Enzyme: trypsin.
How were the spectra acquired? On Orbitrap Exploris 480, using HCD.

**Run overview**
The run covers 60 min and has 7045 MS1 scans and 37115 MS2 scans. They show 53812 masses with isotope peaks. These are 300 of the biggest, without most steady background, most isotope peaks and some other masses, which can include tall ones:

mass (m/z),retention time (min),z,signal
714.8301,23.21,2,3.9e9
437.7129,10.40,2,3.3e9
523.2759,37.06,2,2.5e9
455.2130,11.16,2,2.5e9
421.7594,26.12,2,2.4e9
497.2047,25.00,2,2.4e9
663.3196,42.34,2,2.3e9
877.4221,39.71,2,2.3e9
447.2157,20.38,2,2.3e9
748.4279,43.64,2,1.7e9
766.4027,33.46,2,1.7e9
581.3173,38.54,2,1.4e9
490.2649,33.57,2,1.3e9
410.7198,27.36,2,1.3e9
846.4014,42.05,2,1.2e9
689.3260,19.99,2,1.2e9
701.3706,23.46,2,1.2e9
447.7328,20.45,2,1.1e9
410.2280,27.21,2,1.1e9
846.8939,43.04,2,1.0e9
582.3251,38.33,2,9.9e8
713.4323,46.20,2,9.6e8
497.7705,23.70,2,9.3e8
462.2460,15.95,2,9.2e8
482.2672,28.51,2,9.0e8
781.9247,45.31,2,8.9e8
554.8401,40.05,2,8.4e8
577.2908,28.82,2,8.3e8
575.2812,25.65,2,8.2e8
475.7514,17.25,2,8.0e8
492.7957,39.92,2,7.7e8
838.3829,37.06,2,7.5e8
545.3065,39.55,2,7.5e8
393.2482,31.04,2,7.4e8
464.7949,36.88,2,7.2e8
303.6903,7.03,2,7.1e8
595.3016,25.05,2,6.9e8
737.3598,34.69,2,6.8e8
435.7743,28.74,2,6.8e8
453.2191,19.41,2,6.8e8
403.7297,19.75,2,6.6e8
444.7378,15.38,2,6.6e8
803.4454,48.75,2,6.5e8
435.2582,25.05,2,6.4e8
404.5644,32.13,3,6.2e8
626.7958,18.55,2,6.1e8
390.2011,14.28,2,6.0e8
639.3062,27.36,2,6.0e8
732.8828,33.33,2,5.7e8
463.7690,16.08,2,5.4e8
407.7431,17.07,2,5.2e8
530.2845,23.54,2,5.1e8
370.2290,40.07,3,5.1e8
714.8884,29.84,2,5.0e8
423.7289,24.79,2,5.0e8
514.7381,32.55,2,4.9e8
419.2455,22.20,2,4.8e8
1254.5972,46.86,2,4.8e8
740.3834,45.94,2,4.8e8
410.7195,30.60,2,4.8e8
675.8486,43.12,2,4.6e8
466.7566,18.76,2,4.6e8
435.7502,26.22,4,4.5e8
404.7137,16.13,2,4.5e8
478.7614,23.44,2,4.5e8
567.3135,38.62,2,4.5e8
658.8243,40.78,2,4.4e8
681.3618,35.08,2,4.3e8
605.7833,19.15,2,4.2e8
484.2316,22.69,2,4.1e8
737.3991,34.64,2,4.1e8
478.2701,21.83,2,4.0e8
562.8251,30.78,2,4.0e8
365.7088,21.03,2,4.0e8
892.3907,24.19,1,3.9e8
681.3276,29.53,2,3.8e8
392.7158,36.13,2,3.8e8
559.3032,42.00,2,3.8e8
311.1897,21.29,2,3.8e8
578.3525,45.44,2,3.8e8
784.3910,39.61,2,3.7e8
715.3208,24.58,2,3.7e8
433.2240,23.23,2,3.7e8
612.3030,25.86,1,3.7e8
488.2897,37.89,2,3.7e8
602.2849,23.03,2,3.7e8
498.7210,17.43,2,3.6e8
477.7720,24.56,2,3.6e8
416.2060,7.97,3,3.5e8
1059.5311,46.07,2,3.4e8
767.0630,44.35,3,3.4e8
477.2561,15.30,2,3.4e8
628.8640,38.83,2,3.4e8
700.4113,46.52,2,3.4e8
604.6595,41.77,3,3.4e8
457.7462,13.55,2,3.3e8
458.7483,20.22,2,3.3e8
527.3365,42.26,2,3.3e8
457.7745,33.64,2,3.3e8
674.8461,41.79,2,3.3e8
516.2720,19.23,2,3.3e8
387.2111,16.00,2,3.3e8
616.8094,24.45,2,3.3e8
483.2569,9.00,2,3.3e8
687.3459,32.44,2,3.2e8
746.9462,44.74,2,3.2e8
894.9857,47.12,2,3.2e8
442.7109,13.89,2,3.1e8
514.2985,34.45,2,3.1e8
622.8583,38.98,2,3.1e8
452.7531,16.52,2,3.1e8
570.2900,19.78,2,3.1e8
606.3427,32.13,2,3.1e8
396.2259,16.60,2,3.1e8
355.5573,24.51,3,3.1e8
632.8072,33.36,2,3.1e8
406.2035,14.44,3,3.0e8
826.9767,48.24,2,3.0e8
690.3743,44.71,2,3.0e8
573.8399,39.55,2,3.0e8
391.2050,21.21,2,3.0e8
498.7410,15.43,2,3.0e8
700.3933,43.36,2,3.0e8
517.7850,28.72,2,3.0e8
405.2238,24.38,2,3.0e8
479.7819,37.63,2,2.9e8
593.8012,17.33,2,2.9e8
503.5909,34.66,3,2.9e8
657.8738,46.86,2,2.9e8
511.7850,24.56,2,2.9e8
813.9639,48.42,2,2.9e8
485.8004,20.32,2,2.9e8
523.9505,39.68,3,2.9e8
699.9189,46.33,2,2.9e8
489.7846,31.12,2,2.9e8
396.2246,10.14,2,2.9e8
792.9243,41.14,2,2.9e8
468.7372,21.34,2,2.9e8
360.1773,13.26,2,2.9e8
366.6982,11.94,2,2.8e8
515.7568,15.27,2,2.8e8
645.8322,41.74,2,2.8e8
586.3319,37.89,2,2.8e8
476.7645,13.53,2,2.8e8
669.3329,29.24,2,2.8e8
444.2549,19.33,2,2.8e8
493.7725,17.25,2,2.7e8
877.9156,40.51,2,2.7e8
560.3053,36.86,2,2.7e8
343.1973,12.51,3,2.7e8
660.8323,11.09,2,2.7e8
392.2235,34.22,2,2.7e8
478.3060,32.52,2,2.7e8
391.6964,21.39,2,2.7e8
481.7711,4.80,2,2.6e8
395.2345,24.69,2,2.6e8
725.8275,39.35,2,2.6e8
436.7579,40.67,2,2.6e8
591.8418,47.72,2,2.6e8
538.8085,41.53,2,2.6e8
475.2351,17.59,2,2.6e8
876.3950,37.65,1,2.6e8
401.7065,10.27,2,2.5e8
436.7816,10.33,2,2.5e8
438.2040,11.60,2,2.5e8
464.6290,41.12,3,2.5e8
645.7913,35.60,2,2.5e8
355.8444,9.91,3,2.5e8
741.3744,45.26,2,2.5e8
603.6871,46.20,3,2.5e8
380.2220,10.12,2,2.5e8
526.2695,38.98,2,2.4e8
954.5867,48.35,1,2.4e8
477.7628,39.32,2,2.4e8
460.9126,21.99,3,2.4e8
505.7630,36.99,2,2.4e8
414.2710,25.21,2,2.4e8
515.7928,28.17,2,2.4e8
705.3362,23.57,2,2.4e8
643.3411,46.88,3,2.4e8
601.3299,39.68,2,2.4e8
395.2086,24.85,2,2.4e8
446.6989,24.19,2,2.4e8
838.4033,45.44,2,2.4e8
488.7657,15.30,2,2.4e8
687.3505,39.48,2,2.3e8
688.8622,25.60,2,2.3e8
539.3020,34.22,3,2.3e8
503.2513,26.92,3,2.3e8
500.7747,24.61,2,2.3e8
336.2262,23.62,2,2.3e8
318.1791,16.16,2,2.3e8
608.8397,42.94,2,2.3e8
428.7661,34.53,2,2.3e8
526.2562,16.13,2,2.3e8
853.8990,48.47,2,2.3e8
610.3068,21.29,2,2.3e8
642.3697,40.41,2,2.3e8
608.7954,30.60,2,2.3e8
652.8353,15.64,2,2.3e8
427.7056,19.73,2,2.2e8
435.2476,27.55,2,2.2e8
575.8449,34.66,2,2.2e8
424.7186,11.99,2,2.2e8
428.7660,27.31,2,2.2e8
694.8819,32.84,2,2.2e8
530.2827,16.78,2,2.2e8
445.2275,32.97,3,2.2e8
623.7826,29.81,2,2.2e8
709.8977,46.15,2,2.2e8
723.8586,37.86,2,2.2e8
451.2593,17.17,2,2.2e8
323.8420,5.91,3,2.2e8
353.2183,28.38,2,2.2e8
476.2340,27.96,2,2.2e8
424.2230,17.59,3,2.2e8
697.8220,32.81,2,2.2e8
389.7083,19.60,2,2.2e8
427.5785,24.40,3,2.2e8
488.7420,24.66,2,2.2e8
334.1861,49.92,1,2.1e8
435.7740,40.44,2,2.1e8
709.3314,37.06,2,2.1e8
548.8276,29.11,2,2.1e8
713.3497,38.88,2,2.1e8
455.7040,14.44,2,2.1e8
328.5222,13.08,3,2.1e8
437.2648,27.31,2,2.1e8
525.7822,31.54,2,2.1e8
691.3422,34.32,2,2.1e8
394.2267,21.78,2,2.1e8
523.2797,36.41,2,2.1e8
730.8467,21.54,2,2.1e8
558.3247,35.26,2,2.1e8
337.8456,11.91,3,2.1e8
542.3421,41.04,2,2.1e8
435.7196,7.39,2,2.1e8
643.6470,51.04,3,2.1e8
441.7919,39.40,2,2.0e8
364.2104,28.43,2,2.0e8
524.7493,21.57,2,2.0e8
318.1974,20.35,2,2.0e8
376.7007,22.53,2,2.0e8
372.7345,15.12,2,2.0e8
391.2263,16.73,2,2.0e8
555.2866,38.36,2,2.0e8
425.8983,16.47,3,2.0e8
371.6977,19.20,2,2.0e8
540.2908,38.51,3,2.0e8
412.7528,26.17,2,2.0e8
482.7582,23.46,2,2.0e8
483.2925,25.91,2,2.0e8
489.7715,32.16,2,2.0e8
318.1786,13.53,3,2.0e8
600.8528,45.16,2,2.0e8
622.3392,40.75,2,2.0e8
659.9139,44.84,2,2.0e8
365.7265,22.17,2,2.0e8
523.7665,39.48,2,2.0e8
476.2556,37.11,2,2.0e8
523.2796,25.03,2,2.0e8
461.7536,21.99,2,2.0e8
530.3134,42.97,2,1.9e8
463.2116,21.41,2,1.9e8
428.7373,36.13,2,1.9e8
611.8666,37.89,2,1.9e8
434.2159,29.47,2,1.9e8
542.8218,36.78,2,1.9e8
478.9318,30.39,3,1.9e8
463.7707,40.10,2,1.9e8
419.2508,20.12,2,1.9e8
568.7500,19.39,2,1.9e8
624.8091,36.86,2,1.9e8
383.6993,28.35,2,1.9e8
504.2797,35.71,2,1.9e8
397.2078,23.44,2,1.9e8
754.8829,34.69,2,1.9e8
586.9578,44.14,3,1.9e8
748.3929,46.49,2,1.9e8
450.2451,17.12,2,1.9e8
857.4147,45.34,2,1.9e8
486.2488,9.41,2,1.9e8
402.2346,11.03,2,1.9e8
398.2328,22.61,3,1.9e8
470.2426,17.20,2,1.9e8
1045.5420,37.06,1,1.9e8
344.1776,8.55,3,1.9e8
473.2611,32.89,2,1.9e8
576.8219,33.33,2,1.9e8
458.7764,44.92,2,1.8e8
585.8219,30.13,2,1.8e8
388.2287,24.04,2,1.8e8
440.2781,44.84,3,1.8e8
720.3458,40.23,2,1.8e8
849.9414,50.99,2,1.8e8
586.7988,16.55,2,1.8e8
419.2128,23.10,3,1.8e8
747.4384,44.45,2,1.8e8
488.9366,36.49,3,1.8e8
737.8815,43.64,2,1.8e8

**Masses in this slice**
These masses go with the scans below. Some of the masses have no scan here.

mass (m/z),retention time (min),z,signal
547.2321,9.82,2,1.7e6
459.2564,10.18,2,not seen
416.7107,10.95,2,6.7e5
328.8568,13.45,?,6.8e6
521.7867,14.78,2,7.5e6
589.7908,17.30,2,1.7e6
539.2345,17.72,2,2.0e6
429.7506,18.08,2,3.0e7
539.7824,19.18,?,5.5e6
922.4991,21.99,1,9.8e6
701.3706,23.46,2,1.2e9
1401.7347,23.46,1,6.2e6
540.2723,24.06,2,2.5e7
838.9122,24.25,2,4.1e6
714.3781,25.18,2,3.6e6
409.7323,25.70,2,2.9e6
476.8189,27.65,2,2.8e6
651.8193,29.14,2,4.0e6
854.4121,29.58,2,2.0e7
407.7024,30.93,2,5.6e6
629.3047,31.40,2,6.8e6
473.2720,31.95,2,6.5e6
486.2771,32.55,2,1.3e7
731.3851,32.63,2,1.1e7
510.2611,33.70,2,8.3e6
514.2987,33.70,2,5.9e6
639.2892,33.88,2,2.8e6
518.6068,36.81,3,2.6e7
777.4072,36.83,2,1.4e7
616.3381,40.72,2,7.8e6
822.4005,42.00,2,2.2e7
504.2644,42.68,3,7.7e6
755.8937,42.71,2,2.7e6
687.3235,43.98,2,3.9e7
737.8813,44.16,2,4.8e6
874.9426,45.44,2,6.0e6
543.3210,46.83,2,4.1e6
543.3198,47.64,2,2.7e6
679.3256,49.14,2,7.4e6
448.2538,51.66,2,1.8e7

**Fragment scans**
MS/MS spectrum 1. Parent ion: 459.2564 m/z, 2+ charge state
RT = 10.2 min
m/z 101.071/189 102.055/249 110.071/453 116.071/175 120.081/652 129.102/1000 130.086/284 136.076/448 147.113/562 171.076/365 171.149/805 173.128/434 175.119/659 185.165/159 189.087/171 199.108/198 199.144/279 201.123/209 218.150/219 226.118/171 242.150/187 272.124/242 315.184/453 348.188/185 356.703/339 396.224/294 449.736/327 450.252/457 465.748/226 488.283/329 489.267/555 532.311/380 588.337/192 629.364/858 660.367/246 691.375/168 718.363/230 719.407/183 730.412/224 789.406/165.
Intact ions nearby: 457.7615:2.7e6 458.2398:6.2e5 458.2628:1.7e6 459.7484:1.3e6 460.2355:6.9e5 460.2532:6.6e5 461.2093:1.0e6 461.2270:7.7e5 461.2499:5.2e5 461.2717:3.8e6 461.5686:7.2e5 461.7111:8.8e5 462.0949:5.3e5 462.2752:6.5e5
Peak annotations: none made
Putative IDs: no reliable match

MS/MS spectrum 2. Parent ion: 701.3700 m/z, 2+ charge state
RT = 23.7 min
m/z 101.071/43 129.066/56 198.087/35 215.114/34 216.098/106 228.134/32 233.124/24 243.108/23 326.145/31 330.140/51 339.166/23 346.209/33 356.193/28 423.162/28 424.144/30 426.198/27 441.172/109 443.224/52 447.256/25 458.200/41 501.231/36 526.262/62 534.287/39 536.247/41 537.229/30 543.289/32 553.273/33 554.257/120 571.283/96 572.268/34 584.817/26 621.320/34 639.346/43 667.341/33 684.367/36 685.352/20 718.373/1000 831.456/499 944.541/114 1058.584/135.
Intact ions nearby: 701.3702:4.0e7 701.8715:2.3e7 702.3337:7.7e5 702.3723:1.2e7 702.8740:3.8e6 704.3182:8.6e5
Peak annotations: y4 346.209, y5 +T 447.256, y6 +S 534.287, y7 +S 621.320, y8 +P 718.373, y9 +I 831.456, y10 +I 944.541, y11 +N 1058.584, b2 +GA 129.066, b3 +S 216.098, b5 +QN 458.200, b6 +I 571.283, b7 +I 684.367, y12-H2O(2+) 584.817, b3-H2O 198.087, b4-H2O 326.145, b5-NH3 441.172, b6-H2O 553.273, b6-NH3 554.257, b7-NH3 667.341, a2 101.071, a6 543.289, int(QN-CO) 215.114, int(NI) 228.134, int(QN) 243.108, int(SQN) 330.140, int(QNI) 356.193, int(SQNI) 443.224, int(PSSTGA) 501.231
Putative IDs:
* GASQNIIPSSTGAAK (99%)

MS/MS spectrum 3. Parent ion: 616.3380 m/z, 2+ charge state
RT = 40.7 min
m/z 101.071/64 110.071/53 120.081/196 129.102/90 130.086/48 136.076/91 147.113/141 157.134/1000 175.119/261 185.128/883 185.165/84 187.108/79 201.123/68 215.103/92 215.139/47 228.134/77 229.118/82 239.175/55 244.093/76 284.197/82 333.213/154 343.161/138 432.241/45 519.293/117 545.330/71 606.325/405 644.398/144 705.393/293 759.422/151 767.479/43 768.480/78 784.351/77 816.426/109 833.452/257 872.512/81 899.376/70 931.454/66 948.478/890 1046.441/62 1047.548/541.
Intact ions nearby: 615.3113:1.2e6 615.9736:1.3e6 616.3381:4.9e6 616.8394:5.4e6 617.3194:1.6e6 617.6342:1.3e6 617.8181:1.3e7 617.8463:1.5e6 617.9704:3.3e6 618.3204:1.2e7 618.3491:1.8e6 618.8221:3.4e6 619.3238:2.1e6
Peak annotations: y1 +K 147.113, y3 +SV 333.213, y4 +W 519.293, y5 +S 606.325, y6 +V 705.393, y7 +Q 833.452, y8 +D 948.478, y9 +V 1047.548, b2 +AL 185.128, b3 +V 284.197, y1-H2O 129.102, y1-NH3 130.086, y7-NH3 816.426, y8-NH3 931.454, a2 157.134, int(VS) 187.108, int(VD) 215.103, int(QV) 228.134, int(DQ) 244.093, int(VDQ) 343.161, Imm-Q 101.071
Putative IDs:
* ALVDQVSWSVK (99%)

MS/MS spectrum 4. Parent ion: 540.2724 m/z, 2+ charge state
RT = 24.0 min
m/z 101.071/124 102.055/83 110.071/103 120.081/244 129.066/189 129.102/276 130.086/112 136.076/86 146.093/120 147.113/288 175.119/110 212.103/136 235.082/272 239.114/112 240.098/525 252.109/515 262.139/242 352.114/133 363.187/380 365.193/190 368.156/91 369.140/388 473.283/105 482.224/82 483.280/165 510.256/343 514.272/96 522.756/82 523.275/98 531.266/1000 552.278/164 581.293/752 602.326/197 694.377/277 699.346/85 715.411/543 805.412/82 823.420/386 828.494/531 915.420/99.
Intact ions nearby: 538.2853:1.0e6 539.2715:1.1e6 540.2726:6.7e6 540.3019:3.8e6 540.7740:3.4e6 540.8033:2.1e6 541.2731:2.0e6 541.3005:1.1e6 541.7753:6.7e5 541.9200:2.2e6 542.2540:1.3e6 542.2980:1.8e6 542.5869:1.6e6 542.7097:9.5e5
Peak annotations: y1 +K 147.113, y2 +D 262.139, y3 +T 363.187, y4 +F 510.256, y5 +A 581.293, y6 +I 694.377, y7 +E 823.420, y1-H2O 129.102, y1-NH3 130.086, y7-H2O 805.412, b2-H2O 239.114, b2-NH3 240.098, b3-H2O 368.156, b3-NH3 369.140, b4-NH3 482.224, b5-H2O 552.278, b6-H2O 699.346, b8-H2O 915.420, a1 101.071, p-H2O(2+) 531.266, Imm-E 102.055, Imm-F 120.081
Putative IDs:
* QQEIAFTDK (99%)
Probably co-isolated: NHLLEANLR (2+, m/z 540.30): y1 175.119, b2 252.109, b3 365.193, y4 473.283, y5 602.326, y6 715.411, y7 828.494

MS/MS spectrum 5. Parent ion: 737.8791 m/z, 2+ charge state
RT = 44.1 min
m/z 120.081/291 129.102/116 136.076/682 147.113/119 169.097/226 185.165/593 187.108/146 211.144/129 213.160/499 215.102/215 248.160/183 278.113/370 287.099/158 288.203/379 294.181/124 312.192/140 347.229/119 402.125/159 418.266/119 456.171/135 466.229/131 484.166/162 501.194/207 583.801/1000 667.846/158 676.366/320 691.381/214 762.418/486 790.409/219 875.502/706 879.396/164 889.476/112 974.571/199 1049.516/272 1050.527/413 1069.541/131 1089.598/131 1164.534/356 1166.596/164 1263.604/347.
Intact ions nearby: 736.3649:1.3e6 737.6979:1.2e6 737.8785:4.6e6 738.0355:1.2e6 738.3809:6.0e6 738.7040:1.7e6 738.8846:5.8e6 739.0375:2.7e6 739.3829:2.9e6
Peak annotations: y1 +K 147.113, y2 +T 248.160, y3 +V 347.229, y4 +A 418.266, y6 +C(cam)L 691.381, y7 +A 762.418, y8 +L 875.502, y9 +V 974.571, y10 +D 1089.598, b2 +VD 215.102, b5 +GND 501.194, y1-H2O 129.102, b5-NH3 484.166, a2 187.108, int(DGN) 287.099, int(DGND) 402.125
Putative IDs:
* VDGNDVLAC(cam)LAVTK (99%)

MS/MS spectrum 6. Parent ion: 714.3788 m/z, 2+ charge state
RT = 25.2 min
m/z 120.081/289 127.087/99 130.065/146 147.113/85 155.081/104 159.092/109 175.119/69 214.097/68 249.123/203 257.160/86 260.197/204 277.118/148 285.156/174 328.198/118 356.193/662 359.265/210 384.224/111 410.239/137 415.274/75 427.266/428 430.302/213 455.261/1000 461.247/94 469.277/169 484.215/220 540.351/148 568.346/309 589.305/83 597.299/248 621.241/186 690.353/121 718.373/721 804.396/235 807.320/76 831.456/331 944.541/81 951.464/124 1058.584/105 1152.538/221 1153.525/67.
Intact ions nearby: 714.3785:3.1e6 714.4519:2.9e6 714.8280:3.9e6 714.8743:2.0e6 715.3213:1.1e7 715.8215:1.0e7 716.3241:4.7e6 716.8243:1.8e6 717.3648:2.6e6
Peak annotations: y1 +K 147.113, y8 718.373, y9 +I 831.456, y10 +I 944.541, y11 +N 1058.584, b2 +(+26)-GA 155.081, b5 +SQN 484.215, b6 +I 597.299, y4-H2O 328.198, a2 127.087, int(QNI) 356.193, int(QNII) 469.277
Putative IDs:
* (+26)-GASQNIIPSSTGAAK (40%)

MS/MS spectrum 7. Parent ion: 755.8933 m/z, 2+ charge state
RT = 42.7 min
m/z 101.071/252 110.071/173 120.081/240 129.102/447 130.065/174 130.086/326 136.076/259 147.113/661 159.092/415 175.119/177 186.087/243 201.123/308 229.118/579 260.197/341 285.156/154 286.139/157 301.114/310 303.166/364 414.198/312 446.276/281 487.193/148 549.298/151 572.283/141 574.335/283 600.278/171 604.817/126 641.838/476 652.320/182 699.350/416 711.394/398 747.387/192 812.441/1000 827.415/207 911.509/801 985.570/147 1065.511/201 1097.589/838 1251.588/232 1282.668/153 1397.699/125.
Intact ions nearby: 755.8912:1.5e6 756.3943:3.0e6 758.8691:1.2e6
Peak annotations: y1 +K 147.113, y2 +L 260.197, y3 +W 446.276, y4 +Q 574.335, y5 +H 711.394, y6 +T 812.441, y7 +V 911.509, y8 +W 1097.589, y8(2+) 549.298, y10 +GQ 1282.668, y10(2+) 641.838, y11 +D 1397.699, b2 +ID 229.118, b3 +G 286.139, b4 +Q 414.198, b5 +W 600.278, b6 +V 699.350, b9 +THQ 1065.511, b10 +W 1251.588, y1-H2O 129.102, y1-NH3 130.086, y9-NH3(2+) 604.817, a2 201.123, a5 572.283, p-NH3(2+) 747.387, int(GQ) 186.087, int(DGQ) 301.114, int(DGQW) 487.193, Imm-Q 101.071, Imm-H 110.071, Imm-W 159.092
Putative IDs:
* IDGQWVTHQWLK (99%)

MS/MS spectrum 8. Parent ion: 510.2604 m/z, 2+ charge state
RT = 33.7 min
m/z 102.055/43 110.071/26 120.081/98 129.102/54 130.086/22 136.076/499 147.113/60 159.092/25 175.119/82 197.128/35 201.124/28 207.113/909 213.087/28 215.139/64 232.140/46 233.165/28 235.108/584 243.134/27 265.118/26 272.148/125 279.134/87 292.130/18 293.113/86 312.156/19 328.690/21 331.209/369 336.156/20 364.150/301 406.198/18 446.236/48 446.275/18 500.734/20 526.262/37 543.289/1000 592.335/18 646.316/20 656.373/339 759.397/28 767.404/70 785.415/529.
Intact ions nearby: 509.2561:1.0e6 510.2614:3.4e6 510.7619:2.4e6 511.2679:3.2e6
Peak annotations: y1 +R 175.119, y2 +G 232.140, y3 +V 331.209, y4 +D 446.236, y5 +P 543.289, y5(2+) 272.148, y6 +L 656.373, y6(2+) 328.690, y7 +E 785.415, b2 +AY 235.108, b3 +E 364.150, y5-NH3 526.262, y7-H2O 767.404, a2 207.113, a3 336.156, int(PD) 213.087, int(EL-CO) 215.139, int(EL) 243.134, int(YE-CO) 265.118, int(YE) 293.113, int(PDV) 312.156, int(YEL) 406.198, Imm-E 102.055, Imm-Y 136.076
Putative IDs:
* AYELPDVGR (99%)

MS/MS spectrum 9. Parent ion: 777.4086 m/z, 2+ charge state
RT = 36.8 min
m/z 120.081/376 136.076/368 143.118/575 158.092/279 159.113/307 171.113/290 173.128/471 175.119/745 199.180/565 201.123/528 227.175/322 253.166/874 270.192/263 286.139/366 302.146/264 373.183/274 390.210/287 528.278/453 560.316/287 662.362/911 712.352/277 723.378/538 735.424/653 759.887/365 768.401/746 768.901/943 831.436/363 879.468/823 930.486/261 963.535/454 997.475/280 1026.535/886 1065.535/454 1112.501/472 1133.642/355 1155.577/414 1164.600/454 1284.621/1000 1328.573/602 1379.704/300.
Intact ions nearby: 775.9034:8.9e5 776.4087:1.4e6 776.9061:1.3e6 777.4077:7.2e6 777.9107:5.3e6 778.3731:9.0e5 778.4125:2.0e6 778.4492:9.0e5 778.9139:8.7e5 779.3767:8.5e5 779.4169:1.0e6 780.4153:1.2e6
Peak annotations: y1 +R 175.119, y4 +ASG 390.210, y6 +AV 560.316, y7 +Y 723.378, y9 +GV 879.468, y10 +F 1026.535, y11 +E 1155.577, y12 +E 1284.621, b2 +LR 270.192, b4 +EE 528.278, b7 +FGV 831.436, b9 +YA 1065.535, b10 +V 1164.600, b13 +ASG 1379.704, y1-NH3 158.092, y3-NH3 302.146, y4-NH3 373.183, y13-NH3(2+) 712.352, b2-NH3 253.166, p-H2O(2+) 768.401, p-NH3(2+) 768.901, int(AV-CO) 143.118, int(AV) 171.113, Imm-F 120.081, Imm-Y 136.076
Putative IDs:
* LREEFGVYAVASGR (99%)

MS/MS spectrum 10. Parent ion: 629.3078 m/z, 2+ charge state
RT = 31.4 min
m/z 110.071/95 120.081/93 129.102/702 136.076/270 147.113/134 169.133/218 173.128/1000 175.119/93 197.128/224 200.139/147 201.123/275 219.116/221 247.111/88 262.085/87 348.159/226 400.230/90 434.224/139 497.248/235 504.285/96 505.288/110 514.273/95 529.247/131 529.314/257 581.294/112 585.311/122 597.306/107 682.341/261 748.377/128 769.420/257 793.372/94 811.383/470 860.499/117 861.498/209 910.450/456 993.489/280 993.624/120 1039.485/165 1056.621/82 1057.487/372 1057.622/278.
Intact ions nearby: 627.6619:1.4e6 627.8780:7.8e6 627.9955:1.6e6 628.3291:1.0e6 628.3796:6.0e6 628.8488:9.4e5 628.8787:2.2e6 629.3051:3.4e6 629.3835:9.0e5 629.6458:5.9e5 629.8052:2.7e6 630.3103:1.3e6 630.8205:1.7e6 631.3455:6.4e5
Peak annotations: y1 +K 147.113, y4 +GTE 434.224, y5 +F 581.294, y6 +T 682.341, y7 +E 811.383, y8 +V 910.450, y9 +M(ox) 1057.487, y9(2+) 529.247, b2 +SI 201.123, b3 +M(ox) 348.159, y1-H2O 129.102, y7-H2O 793.372, y9-CH4SO 993.489, y9-H2O 1039.485, y9-CH4SO(2+) 497.248, a2 173.128, p-CH4SO(2+) 597.306, int(M(ox)V-CO) 219.116, int(M(ox)V) 247.111, Imm-F 120.081
Putative IDs:
* SIM(ox)VETFGTEK (99%)

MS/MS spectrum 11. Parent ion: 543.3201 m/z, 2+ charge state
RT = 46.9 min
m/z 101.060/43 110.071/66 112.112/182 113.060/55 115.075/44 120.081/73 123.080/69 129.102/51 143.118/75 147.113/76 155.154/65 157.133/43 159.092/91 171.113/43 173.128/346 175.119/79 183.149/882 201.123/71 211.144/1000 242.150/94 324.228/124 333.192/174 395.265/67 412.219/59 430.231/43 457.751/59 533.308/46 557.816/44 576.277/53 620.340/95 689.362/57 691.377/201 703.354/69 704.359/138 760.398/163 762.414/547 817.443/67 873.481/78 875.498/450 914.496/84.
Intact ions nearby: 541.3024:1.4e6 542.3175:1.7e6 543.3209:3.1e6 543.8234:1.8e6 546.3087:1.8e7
Peak annotations: y1 +K 147.113, y2 +W 333.192, y4 +SL 533.308, y5 +S 620.340, y6 +A 691.377, y7 +A 762.414, y8 +I 875.498, b2 +(+26)-LA 211.144, b3 +I 324.228, b4 +A 395.265, y1-H2O 129.102, a1 112.112, a2 183.149, int(SL-CO) 173.128, int(SL) 201.123, Imm-W 159.092
Putative IDs:
* (+26)-LAIAASSLWK (85%)

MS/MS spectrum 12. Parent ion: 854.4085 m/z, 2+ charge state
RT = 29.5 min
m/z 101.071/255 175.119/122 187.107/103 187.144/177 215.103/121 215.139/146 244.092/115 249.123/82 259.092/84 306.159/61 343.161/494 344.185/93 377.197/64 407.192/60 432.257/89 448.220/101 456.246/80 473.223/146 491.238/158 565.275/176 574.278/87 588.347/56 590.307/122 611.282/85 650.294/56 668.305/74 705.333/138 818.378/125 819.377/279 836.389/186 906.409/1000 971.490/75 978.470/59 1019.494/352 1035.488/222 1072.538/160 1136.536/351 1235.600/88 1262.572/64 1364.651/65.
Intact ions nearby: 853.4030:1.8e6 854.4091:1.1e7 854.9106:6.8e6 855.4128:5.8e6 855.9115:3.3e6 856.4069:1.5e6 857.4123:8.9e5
Peak annotations: y1 +R 175.119, y4 +TGV 432.257, y6 +GV 588.347, y9 +DQM(ox) 978.470, y10 +G 1035.488, y11 +T 1136.536, y12 +V 1235.600, y13 +E 1364.651, b2 +TL 215.139, b3 +E 344.185, b4 +E 473.223, y10-CH4SO 971.490, y11-CH4SO 1072.538, a2 187.144, Imm-Q 101.071
Putative IDs:
* TLEEVTGDQM(ox)GVTGVR (90%)

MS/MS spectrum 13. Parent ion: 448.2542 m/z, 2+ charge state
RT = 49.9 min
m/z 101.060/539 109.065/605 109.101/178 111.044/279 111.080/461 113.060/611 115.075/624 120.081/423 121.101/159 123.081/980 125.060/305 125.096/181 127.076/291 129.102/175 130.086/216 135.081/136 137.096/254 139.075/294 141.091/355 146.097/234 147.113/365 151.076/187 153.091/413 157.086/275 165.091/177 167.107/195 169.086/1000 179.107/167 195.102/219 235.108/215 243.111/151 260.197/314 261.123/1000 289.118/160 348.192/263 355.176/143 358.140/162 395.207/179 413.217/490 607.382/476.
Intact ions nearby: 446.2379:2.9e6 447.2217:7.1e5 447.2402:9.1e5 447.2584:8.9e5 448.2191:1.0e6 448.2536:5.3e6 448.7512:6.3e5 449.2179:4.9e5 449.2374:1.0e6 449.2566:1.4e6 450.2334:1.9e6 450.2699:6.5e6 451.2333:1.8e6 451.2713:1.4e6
Peak annotations: y1 +K 147.113, y2 +L 260.197, b2 +M(ox)I 261.123, y1-H2O 129.102, y1-NH3 130.086, b3-H2O 358.140, Imm-F 120.081
Putative IDs:
* M(ox)IDFLLK (90%)

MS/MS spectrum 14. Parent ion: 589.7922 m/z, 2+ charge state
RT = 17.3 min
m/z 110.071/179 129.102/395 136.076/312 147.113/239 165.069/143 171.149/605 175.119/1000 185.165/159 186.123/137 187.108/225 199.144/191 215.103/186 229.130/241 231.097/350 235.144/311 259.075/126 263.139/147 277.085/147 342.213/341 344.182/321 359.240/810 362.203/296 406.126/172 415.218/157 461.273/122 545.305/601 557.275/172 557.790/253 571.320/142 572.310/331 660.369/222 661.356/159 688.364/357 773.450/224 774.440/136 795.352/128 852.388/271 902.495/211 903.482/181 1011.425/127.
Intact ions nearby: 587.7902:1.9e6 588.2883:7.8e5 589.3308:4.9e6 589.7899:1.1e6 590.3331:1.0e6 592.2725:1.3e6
Peak annotations: y1 +K 147.113, y3 +SQ 362.203, y4 +V 461.273, y6 +AQ 660.369, y7 +L 773.450, y8 +E 902.495, b2 +M(ox)Q(deam) 277.085, b3 +E 406.126, y1-H2O 129.102, y5-H2O 571.320, y5-NH3 572.310, b2-H2O 259.075, p-CH4SO(2+) 557.790
Putative IDs:
* M(ox)Q(deam)ELAQVSQK (99%)

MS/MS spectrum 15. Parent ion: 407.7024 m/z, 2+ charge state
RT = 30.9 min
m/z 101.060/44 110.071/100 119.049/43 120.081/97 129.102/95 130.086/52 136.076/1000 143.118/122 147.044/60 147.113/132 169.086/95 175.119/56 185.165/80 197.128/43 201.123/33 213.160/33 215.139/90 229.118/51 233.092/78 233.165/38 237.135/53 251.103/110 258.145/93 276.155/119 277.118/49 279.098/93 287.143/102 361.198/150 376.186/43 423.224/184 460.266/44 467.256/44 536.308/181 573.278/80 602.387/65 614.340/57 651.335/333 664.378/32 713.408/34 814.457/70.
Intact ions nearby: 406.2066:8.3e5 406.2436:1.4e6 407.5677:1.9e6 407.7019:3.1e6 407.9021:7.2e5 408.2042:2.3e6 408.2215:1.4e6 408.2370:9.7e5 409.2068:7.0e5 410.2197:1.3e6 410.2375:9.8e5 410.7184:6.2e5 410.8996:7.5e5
Peak annotations: none made
Putative IDs: unassigned
Seems to contain ions of: AVVHTVGPVWR (3+, m/z 407.57): y1 175.119, y2 361.198, y3 460.266, y5 614.340, b7 664.378, y6 713.408, y7 814.457

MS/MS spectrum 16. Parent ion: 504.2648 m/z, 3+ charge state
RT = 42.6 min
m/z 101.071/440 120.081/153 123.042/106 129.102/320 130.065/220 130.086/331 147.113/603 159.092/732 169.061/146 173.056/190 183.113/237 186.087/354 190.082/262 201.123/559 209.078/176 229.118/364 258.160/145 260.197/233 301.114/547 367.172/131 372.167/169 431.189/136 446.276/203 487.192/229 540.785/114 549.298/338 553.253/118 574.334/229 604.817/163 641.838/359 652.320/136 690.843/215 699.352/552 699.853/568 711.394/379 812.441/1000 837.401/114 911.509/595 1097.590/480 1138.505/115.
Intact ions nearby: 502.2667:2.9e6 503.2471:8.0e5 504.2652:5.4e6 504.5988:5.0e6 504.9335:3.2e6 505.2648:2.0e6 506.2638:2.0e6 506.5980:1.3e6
The same neutral mass as scan 7, in a different charge state and at about the same time. Shared peaks include scan 7's y3, y4, y5, y6, y7, y8, y8(2+) and y10(2+).
Peak annotations: y1 +K 147.113, y2 +L 260.197, y3 +W 446.276, y4 +Q 574.334, y5 +H 711.394, y6 +T 812.441, y7 +V 911.509, y8 +W 1097.590, y8(2+) 549.298, y10(2+) +GQ 641.838, b2 +ID 229.118, b6 699.352, y1-H2O 129.102, y1-NH3 130.086, y8-NH3(2+) 540.785, y9-NH3(2+) 604.817, y11-NH3(2+) 690.843, a2 201.123, int(DG) 173.056, int(GQ) 186.087, int(DGQ) 301.114, int(THQ) 367.172, int(GQW) 372.167, int(DGQW) 487.192, int(THQW) 553.253, Imm-Q 101.071, Imm-W 159.092
Putative IDs:
* IDGQWVTHQWLK (99%)

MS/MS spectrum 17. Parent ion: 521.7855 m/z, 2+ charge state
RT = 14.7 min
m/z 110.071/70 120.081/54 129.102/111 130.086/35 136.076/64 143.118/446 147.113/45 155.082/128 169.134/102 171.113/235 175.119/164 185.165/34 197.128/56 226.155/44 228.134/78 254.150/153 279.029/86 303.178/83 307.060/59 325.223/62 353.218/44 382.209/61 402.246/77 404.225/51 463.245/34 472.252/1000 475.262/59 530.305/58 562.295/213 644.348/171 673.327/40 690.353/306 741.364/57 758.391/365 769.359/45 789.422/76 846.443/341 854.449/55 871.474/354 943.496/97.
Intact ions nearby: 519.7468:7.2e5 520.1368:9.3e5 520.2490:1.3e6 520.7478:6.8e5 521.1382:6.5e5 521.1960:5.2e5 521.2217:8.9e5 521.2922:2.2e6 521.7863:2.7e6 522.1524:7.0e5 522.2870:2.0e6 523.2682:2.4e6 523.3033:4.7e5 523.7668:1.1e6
Peak annotations: y1 +R 175.119, y4 +GAT 404.225, y5 +A 475.262, y6 +S 562.295, y7 +Q 690.353, y8 +V 789.422, y9 +G 846.443, y10 +P 943.496, y10(2+) 472.252, b2 +VP 197.128, b3 +G 254.150, b4 +V 353.218, y7-NH3 673.327, y10-H2O(2+) 463.245, a2 169.134, a3 226.155, a4 325.223, int(PG) 155.082, int(VQ) 228.134, int(PGVQ) 382.209
Putative IDs:
* VPGVQSAGATR (99%)

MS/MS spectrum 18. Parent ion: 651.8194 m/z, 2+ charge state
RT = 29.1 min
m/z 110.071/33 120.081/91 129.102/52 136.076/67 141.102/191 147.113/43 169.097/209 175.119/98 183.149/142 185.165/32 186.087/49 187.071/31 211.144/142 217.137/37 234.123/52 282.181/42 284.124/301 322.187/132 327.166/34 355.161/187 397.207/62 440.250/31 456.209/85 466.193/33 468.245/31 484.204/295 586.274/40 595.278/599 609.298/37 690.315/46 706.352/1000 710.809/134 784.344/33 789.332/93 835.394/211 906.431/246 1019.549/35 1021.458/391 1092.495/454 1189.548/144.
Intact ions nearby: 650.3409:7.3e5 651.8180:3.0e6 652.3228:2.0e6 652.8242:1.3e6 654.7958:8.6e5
Peak annotations: y1 +R 175.119, y2 +F 322.187, y5 +ASE 609.298, y6 +P 706.352, y7 +E 835.394, y8 +A 906.431, y9 +D 1021.458, y10 +A 1092.495, y11 +P 1189.548, y11(2+) 595.278, b2 +IP 211.144, b3 +A 282.181, b4 +D 397.207, b5 +A 468.245, y11-H2O(2+) 586.274, a2 183.149, a5 440.250, int(PA-CO) 141.102, int(PA) 169.097, int(AD) 187.071, int(PAD) 284.124, int(PADA) 355.161, int(PADAE) 484.204, Imm-F 120.081
Putative IDs:
* IPADAEPASEFR (99%)

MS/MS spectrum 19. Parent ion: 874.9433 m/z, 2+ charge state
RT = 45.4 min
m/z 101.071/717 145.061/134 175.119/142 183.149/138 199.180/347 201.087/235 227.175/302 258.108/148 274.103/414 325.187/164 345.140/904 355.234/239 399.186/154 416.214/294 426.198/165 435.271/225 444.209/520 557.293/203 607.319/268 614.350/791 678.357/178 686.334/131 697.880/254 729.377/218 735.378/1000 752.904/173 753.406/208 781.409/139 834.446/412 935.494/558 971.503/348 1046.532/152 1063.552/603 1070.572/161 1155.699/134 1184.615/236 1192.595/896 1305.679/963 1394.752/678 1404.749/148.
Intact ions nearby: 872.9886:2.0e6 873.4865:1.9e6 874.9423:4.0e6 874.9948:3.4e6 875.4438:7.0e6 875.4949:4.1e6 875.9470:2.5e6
Peak annotations: y1 +R 175.119, y3 +IF 435.271, y5 +GD 607.319, y6 +A 678.357, y7 +G 735.378, y8 +V 834.446, y9 +T 935.494, y10 +Q 1063.552, y11 +E 1192.595, y12 +L 1305.679, y13 +V 1404.749, b2 +SG 145.061, b3 +E 274.103, b4 +A 345.140, b5 +V 444.209, b6 +L 557.293, b7 +E 686.334, y10-NH3 1046.532, b5-H2O 426.198, a5 416.214, int(EA) 201.087, int(EQ) 258.108, Imm-Q 101.071
Putative IDs:
* SGEAVLEQTVGAGDIFR (99%)

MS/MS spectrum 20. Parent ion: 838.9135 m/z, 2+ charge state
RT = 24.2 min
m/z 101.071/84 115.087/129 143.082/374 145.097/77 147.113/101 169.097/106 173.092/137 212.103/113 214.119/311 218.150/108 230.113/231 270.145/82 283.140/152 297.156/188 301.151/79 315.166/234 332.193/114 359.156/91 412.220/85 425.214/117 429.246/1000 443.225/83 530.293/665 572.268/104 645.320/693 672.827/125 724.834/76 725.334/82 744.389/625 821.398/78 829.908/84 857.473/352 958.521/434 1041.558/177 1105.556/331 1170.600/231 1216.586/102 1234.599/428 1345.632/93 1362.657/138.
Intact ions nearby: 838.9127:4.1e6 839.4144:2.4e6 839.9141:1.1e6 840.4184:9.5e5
Peak annotations: y1 +K 147.113, y2 +A 218.150, y3 +N 332.193, y4 +P 429.246, y5 +T 530.293, y6 +D 645.320, y7 +V 744.389, y8 +L 857.473, y9 +T 958.521, y10 +M(ox) 1105.556, y11 +E 1234.599, y12 +Q 1362.657, b2 +AA 143.082, b3 +A 214.119, b4 +T 315.166, b5 +Q 443.225, b6 +E 572.268, b13 1345.632, y4-NH3 412.220, y10-CH4SO 1041.558, y11-CH4SO 1170.600, y11-H2O 1216.586, y12-H2O(2+) 672.827, b4-H2O 297.156, b5-H2O 425.214, a2 115.087, p-H2O(2+) 829.908, int(AT-CO) 145.097, int(AT) 173.092, int(PN) 212.103, int(TQ) 230.113, int(PNA) 283.140, int(ATQ) 301.151, int(TQE) 359.156, Imm-Q 101.071
Putative IDs:
* AAATQEM(ox)TLVDTPNAK (99%)

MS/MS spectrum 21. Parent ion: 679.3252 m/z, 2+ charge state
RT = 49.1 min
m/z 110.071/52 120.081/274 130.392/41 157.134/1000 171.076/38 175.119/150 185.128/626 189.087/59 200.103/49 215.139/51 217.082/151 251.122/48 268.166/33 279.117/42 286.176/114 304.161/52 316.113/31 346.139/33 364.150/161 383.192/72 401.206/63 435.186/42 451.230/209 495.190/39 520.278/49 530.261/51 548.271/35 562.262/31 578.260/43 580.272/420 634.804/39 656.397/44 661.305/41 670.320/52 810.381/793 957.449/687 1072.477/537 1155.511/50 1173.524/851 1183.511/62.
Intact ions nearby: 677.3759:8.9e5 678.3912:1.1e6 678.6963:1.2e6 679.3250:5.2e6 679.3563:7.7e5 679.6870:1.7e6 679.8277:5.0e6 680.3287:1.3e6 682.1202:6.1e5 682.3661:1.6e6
Peak annotations: y1 +R 175.119, y2 +E 304.161, y3 +F 451.230, y4 +E 580.272, y6 +MV 810.381, y7 +F 957.449, y8 +D 1072.477, y9 +T 1173.524, b2 +AL 185.128, b3 +T 286.176, b4 +D 401.206, b5 +F 548.271, y4-H2O 562.262, y9-H2O 1155.511, y9-H2O(2+) 578.260, y10-H2O(2+) 634.804, b3-H2O 268.166, b4-H2O 383.192, b5-H2O 530.261, b6-H2O 661.305, a2 157.134, a5 520.278, p-H2O(2+) 670.320, int(TD-CO) 189.087, int(LT) 215.139, int(TD) 217.082, int(FM-CO) 251.122, int(FM) 279.117, int(TDF-H2O) 346.139, int(TDF) 364.150, int(TDFM) 495.190, Imm-F 120.081
Putative IDs:
* ALTDFMVEFER (99%)

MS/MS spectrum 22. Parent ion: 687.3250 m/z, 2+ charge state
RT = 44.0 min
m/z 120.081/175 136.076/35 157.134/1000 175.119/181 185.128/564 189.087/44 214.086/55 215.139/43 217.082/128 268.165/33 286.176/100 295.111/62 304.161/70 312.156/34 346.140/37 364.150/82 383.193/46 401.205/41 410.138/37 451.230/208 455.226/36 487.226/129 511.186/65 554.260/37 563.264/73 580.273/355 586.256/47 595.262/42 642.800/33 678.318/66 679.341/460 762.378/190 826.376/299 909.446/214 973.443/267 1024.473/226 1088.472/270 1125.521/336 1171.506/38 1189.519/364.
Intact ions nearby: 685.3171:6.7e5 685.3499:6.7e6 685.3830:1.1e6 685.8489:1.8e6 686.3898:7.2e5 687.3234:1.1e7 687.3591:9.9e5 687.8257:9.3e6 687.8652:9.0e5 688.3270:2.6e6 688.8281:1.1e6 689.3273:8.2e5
Relative to scan 21, the neutral mass is about 16.00 Da heavier. The peaks in common include scan 21's b2, b3, b4, y1, y2, y3 and y4. Moved by the same mass: that scan's y6 to 826.376, y7 to 973.443, y8 to 1088.472, y9 to 1189.519.
Peak annotations: y1 +R 175.119, y2 +E 304.161, y3 +F 451.230, y4 +E 580.273, y5 +V 679.341, y6 +M(ox) 826.376, y7 +F 973.443, y7(2+) 487.226, y8 +D 1088.472, y9 +T 1189.519, y9(2+) 595.262, b2 +AL 185.128, b3 +T 286.176, b4 +D 401.205, y6-CH4SO 762.378, y7-CH4SO 909.446, y7-CH4SO(2+) 455.226, y8-CH4SO 1024.473, y9-CH4SO 1125.521, y9-H2O 1171.506, y9-CH4SO(2+) 563.264, y9-H2O(2+) 586.256, y10-H2O(2+) 642.800, b3-H2O 268.165, b4-H2O 383.193, a2 157.134, p-H2O(2+) 678.318, int(TD-CO) 189.087, int(LT) 215.139, int(TD) 217.082, int(FM(ox)) 295.111, int(TDF-H2O) 346.140, int(TDF) 364.150, int(DFM(ox)) 410.138, int(TDFM(ox)) 511.186, Imm-F 120.081
Putative IDs:
* ALTDFM(ox)VEFER (99%)

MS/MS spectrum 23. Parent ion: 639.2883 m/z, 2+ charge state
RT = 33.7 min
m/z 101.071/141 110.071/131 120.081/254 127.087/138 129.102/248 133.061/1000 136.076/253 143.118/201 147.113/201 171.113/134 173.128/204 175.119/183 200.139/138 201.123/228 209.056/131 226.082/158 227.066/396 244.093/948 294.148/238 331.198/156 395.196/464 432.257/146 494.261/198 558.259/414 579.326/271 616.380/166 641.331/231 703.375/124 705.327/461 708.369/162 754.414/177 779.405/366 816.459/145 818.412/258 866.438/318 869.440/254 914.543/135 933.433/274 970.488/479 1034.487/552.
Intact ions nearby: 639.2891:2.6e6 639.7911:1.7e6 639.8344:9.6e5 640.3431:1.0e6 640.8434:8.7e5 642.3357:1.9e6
Peak annotations: y1 +K 147.113, y2 +M(ox) 294.148, y3 +T 395.196, y4 +Y 558.259, y5 +F 705.327, y6 +L 818.412, y7 +D 933.433, y8 +T 1034.487, b2 +DQ 244.093, y1-H2O 129.102, y3-CH4SO 331.198, y4-CH4SO 494.261, y5-CH4SO 641.331, y6-CH4SO 754.414, y7-CH4SO 869.440, y8-CH4SO 970.488, b2-H2O 226.082, b2-NH3 227.066, Imm-Q 101.071, Imm-F 120.081, Imm-Y 136.076
Putative IDs:
* DQTDLFYTM(ox)K (99%)

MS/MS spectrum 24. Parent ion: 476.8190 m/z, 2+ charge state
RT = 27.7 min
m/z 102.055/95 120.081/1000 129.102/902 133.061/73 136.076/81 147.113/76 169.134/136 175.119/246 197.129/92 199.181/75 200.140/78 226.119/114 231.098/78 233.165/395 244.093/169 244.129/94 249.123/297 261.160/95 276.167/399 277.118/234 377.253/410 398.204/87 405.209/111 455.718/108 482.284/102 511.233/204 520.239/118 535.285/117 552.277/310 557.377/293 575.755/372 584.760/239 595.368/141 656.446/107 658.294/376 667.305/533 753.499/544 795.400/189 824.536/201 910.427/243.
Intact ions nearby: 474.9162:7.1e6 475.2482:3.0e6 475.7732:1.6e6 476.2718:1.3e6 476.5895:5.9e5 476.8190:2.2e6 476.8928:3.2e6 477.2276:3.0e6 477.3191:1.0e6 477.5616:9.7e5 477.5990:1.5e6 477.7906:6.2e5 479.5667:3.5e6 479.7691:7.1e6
Peak annotations: y1 +R 175.119, y5 557.377, y6 +V 656.446, y7 +P 753.499, y7(2+) 377.253, y8 +A 824.536, b2 +KA 200.140
Putative IDs:
* KAPVGLVLR (99%)

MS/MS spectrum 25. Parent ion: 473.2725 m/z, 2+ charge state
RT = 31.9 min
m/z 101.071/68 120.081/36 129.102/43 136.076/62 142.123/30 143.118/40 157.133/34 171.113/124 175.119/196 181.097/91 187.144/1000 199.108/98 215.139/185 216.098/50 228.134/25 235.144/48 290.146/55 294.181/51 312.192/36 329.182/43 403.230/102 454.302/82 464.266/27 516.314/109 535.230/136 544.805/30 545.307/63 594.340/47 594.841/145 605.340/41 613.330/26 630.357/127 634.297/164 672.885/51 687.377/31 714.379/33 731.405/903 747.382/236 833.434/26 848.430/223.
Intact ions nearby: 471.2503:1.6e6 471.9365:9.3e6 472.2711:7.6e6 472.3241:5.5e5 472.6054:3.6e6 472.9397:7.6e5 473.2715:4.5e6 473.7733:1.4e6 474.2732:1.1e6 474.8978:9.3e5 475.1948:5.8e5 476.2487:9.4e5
Peak annotations: y1 +R 175.119, y2 +D 290.146, y3 +I 403.230, y4 +L 516.314, y5 +N 630.357, y6 +T 731.405, b2 +TI 215.139, y5-NH3 613.330, y6-NH3 714.379, a2 187.144, p-H2O(2+) 464.266, int(TN) 216.098, int(NL) 228.134, int(ITN) 329.182
Putative IDs:
* TITNLIDR (99%)

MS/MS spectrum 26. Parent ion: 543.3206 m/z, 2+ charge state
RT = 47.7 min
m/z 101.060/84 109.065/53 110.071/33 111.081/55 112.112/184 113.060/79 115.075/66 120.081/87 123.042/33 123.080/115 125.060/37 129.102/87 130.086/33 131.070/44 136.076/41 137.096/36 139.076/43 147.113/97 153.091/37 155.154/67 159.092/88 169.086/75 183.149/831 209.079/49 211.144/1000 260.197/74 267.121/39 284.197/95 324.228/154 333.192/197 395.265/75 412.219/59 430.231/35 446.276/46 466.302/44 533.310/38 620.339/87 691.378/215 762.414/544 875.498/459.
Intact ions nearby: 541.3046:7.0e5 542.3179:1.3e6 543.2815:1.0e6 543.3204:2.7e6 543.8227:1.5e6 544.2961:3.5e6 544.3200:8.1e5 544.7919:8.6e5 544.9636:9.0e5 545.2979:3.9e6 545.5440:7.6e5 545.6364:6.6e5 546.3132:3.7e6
The same precursor as scan 11. Recurring here: that scan's b4, y1, y2, y4, y5, y6, y7 and y8.
Peak annotations: y1 +K 147.113, y2 +W 333.192, y3 +L 446.276, y4 +S 533.310, y5 +S 620.339, y6 +A 691.378, y7 +A 762.414, y8 +I 875.498, b2 +(+26)-LA 211.144, b3 +I 324.228, b4 +A 395.265, b5 +A 466.302, y1-H2O 129.102, y1-NH3 130.086, a1 112.112, a2 183.149, Imm-W 159.092
Putative IDs:
* (+26)-LAIAASSLWK (85%)

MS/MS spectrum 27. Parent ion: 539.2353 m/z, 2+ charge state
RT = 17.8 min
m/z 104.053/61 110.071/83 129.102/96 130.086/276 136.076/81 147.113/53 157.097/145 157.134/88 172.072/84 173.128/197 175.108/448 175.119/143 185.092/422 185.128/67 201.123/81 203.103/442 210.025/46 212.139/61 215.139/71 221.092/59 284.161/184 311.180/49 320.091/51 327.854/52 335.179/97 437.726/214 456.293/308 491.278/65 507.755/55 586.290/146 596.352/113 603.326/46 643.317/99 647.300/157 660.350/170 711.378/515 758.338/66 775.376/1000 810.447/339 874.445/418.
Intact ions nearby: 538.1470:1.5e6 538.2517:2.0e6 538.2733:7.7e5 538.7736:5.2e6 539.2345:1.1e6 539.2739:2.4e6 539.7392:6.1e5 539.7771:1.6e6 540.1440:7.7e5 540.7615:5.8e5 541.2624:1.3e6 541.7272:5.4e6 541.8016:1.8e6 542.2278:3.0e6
Peak annotations: y1 +R 175.119, y5 647.300, b2 +GN 172.072, y6-NH3 758.338, Imm-M 104.053
Putative IDs:
* GNMQDEIDR (90%)

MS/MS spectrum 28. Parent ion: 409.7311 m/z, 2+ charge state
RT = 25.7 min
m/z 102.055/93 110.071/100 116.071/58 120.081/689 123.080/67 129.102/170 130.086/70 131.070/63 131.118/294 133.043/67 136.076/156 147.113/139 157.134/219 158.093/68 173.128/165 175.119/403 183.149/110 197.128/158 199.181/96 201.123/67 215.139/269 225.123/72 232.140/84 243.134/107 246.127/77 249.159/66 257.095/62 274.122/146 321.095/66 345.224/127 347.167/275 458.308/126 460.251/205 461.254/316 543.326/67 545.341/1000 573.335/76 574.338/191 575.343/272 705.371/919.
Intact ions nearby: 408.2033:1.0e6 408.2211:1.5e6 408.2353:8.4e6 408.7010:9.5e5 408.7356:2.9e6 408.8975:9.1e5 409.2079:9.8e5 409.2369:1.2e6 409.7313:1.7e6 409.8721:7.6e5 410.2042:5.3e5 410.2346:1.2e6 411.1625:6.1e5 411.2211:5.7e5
Peak annotations: y1 +R 175.119, y3 +GL 345.224, y4 +L 458.308, y5 +S 545.341, y6 +C(cam) 705.371, b2 +IC(cam) 274.122, y1-NH3 158.093, a2 246.127, Imm-C(cam) 133.043
Putative IDs:
* IC(cam)SLGLR (99%)

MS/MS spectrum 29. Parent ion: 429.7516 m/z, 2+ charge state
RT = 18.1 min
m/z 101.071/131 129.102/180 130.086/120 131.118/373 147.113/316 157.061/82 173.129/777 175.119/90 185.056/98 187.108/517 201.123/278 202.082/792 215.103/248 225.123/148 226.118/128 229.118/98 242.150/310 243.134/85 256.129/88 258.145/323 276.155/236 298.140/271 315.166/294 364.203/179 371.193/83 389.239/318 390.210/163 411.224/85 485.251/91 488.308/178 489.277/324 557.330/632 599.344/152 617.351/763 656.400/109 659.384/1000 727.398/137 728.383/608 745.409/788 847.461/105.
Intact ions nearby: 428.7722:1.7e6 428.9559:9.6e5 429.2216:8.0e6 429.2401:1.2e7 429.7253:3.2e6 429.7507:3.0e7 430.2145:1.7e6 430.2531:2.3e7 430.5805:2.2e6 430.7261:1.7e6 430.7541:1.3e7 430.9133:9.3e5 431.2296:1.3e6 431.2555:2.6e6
Peak annotations: y1 +K 147.113, y2 +E 276.155, y3 +L 389.239, y4 +V 488.308, y5 +E 617.351, y6 +Q 745.409, b2 +IQ 242.150, b3 +E 371.193, y1-H2O 129.102, y1-NH3 130.086, y2-H2O 258.145, y5-H2O 599.344, y6-H2O 727.398, y6-NH3 728.383, y6-H2O(2+) 364.203, b2-NH3 225.123, Imm-Q 101.071
Putative IDs:
* IQEVLEK (65%)
* LQEVLEK (30%)
I/L variants: identical fragment masses.

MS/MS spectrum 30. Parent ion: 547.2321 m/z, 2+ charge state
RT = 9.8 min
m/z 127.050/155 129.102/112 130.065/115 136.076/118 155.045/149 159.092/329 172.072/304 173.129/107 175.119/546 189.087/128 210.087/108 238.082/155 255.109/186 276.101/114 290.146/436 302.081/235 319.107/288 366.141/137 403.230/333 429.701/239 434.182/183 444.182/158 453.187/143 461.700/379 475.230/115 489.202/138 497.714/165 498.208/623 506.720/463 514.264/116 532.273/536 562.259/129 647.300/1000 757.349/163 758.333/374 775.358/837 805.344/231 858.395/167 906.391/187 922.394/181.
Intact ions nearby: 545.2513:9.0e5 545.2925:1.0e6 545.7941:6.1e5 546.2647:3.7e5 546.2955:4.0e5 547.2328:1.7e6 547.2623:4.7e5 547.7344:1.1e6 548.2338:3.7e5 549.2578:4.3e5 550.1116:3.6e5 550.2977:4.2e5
Compared with scan 27, this peptide measures about 15.99 Da heavier. Recurring here: scan 27's b2, y1 and y5.
Peak annotations: y1 +R 175.119, y2 +D 290.146, y3 +I 403.230, y4 +E 532.273, y5 +D 647.300, y6 +Q 775.358, y7 +M(ox) 922.394, y7(2+) 461.700, b2 +GN 172.072, b3 +M(ox) 319.107, y4-H2O 514.264, y6-H2O 757.349, y6-NH3 758.333, y7-CH4SO 858.395, y7-CH4SO(2+) 429.701, y7-NH3(2+) 453.187, b2-NH3 155.045, b3-CH4SO 255.109, b3-NH3 302.081, int(M(ox)Q) 276.101
Putative IDs:
* GNM(ox)QDEIDR (99%)

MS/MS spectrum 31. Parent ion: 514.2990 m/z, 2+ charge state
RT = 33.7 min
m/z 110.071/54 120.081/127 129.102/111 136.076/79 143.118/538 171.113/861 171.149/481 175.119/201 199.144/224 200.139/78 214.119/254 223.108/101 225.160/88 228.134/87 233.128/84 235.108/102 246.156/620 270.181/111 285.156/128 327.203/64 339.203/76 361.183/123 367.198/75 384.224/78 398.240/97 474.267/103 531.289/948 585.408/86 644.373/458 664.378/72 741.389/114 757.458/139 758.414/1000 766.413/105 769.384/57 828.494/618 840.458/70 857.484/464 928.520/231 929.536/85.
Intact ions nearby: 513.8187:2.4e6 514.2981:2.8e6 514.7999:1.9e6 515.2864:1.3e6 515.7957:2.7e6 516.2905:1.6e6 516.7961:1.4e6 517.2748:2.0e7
Peak annotations: y1 +R 175.119, y2 +A 246.156, y3 +D 361.183, y4 +I 474.267, y5 +G 531.289, y6 +L 644.373, y7 +N 758.414, y8 +V 857.484, y9 +A 928.520, b2 +VA 171.113, b3 +V 270.181, b4 +N 384.224, y7-NH3 741.389, y8-NH3 840.458, b4-NH3 367.198, a2 143.118, int(NL-CO) 200.139, int(VN) 214.119, int(NL) 228.134, int(AVN) 285.156, int(VNL) 327.203, int(AVNL) 398.240
Putative IDs:
* VAVNLGIDAR (99%)

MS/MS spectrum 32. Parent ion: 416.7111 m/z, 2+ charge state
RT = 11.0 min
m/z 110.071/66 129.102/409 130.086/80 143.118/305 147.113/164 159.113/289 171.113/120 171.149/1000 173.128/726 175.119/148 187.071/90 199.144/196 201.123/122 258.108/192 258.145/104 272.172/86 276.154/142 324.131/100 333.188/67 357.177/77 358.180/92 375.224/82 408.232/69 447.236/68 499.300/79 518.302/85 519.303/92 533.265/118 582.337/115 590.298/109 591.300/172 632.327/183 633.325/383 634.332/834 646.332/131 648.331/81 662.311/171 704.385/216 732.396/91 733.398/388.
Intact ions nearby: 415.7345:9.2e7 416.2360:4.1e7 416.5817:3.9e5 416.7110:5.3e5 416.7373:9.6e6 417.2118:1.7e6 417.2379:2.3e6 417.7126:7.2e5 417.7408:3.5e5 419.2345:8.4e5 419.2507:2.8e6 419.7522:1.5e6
Peak annotations: y1 +R 175.119, y3 +TG 333.188, y5 +AE 533.265, y6 +E 662.311, b2 +GL 171.113, a2 143.118
Putative IDs:
* GLEAETGR (65%)

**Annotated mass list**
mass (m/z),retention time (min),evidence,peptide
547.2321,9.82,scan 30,GNM(ox)QDEIDR
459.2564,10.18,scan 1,not assigned
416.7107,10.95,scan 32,GLEAETGR (uncertain)
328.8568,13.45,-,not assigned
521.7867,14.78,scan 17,VPGVQSAGATR
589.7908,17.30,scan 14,M(ox)Q(deam)ELAQVSQK
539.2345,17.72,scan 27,GNMQDEIDR
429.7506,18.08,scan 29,IQEVLEK (I or L uncertain)
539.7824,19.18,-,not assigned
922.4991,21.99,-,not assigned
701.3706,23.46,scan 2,GASQNIIPSSTGAAK
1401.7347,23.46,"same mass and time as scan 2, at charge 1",GASQNIIPSSTGAAK
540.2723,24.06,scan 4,QQEIAFTDK
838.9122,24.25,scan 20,AAATQEM(ox)TLVDTPNAK
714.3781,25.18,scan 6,(+26)-GASQNIIPSSTGAAK (only a guess)
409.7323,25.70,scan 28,IC(cam)SLGLR
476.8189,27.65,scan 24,KAPVGLVLR
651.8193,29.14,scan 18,IPADAEPASEFR
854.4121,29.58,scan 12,TLEEVTGDQM(ox)GVTGVR
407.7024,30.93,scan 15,not assigned
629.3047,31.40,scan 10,SIM(ox)VETFGTEK
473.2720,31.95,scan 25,TITNLIDR
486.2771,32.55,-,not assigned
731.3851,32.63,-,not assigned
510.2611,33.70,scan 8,AYELPDVGR
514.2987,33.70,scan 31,VAVNLGIDAR
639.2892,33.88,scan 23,DQTDLFYTM(ox)K
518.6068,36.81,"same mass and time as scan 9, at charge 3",LREEFGVYAVASGR
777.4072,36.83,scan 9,LREEFGVYAVASGR
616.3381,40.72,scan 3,ALVDQVSWSVK
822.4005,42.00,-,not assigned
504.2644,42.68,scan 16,IDGQWVTHQWLK
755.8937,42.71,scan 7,IDGQWVTHQWLK
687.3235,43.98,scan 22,ALTDFM(ox)VEFER
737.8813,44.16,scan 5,VDGNDVLAC(cam)LAVTK
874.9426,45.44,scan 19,SGEAVLEQTVGAGDIFR
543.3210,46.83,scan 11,(+26)-LAIAASSLWK
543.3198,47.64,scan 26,(+26)-LAIAASSLWK
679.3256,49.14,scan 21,ALTDFMVEFER
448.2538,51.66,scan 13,M(ox)IDFLLK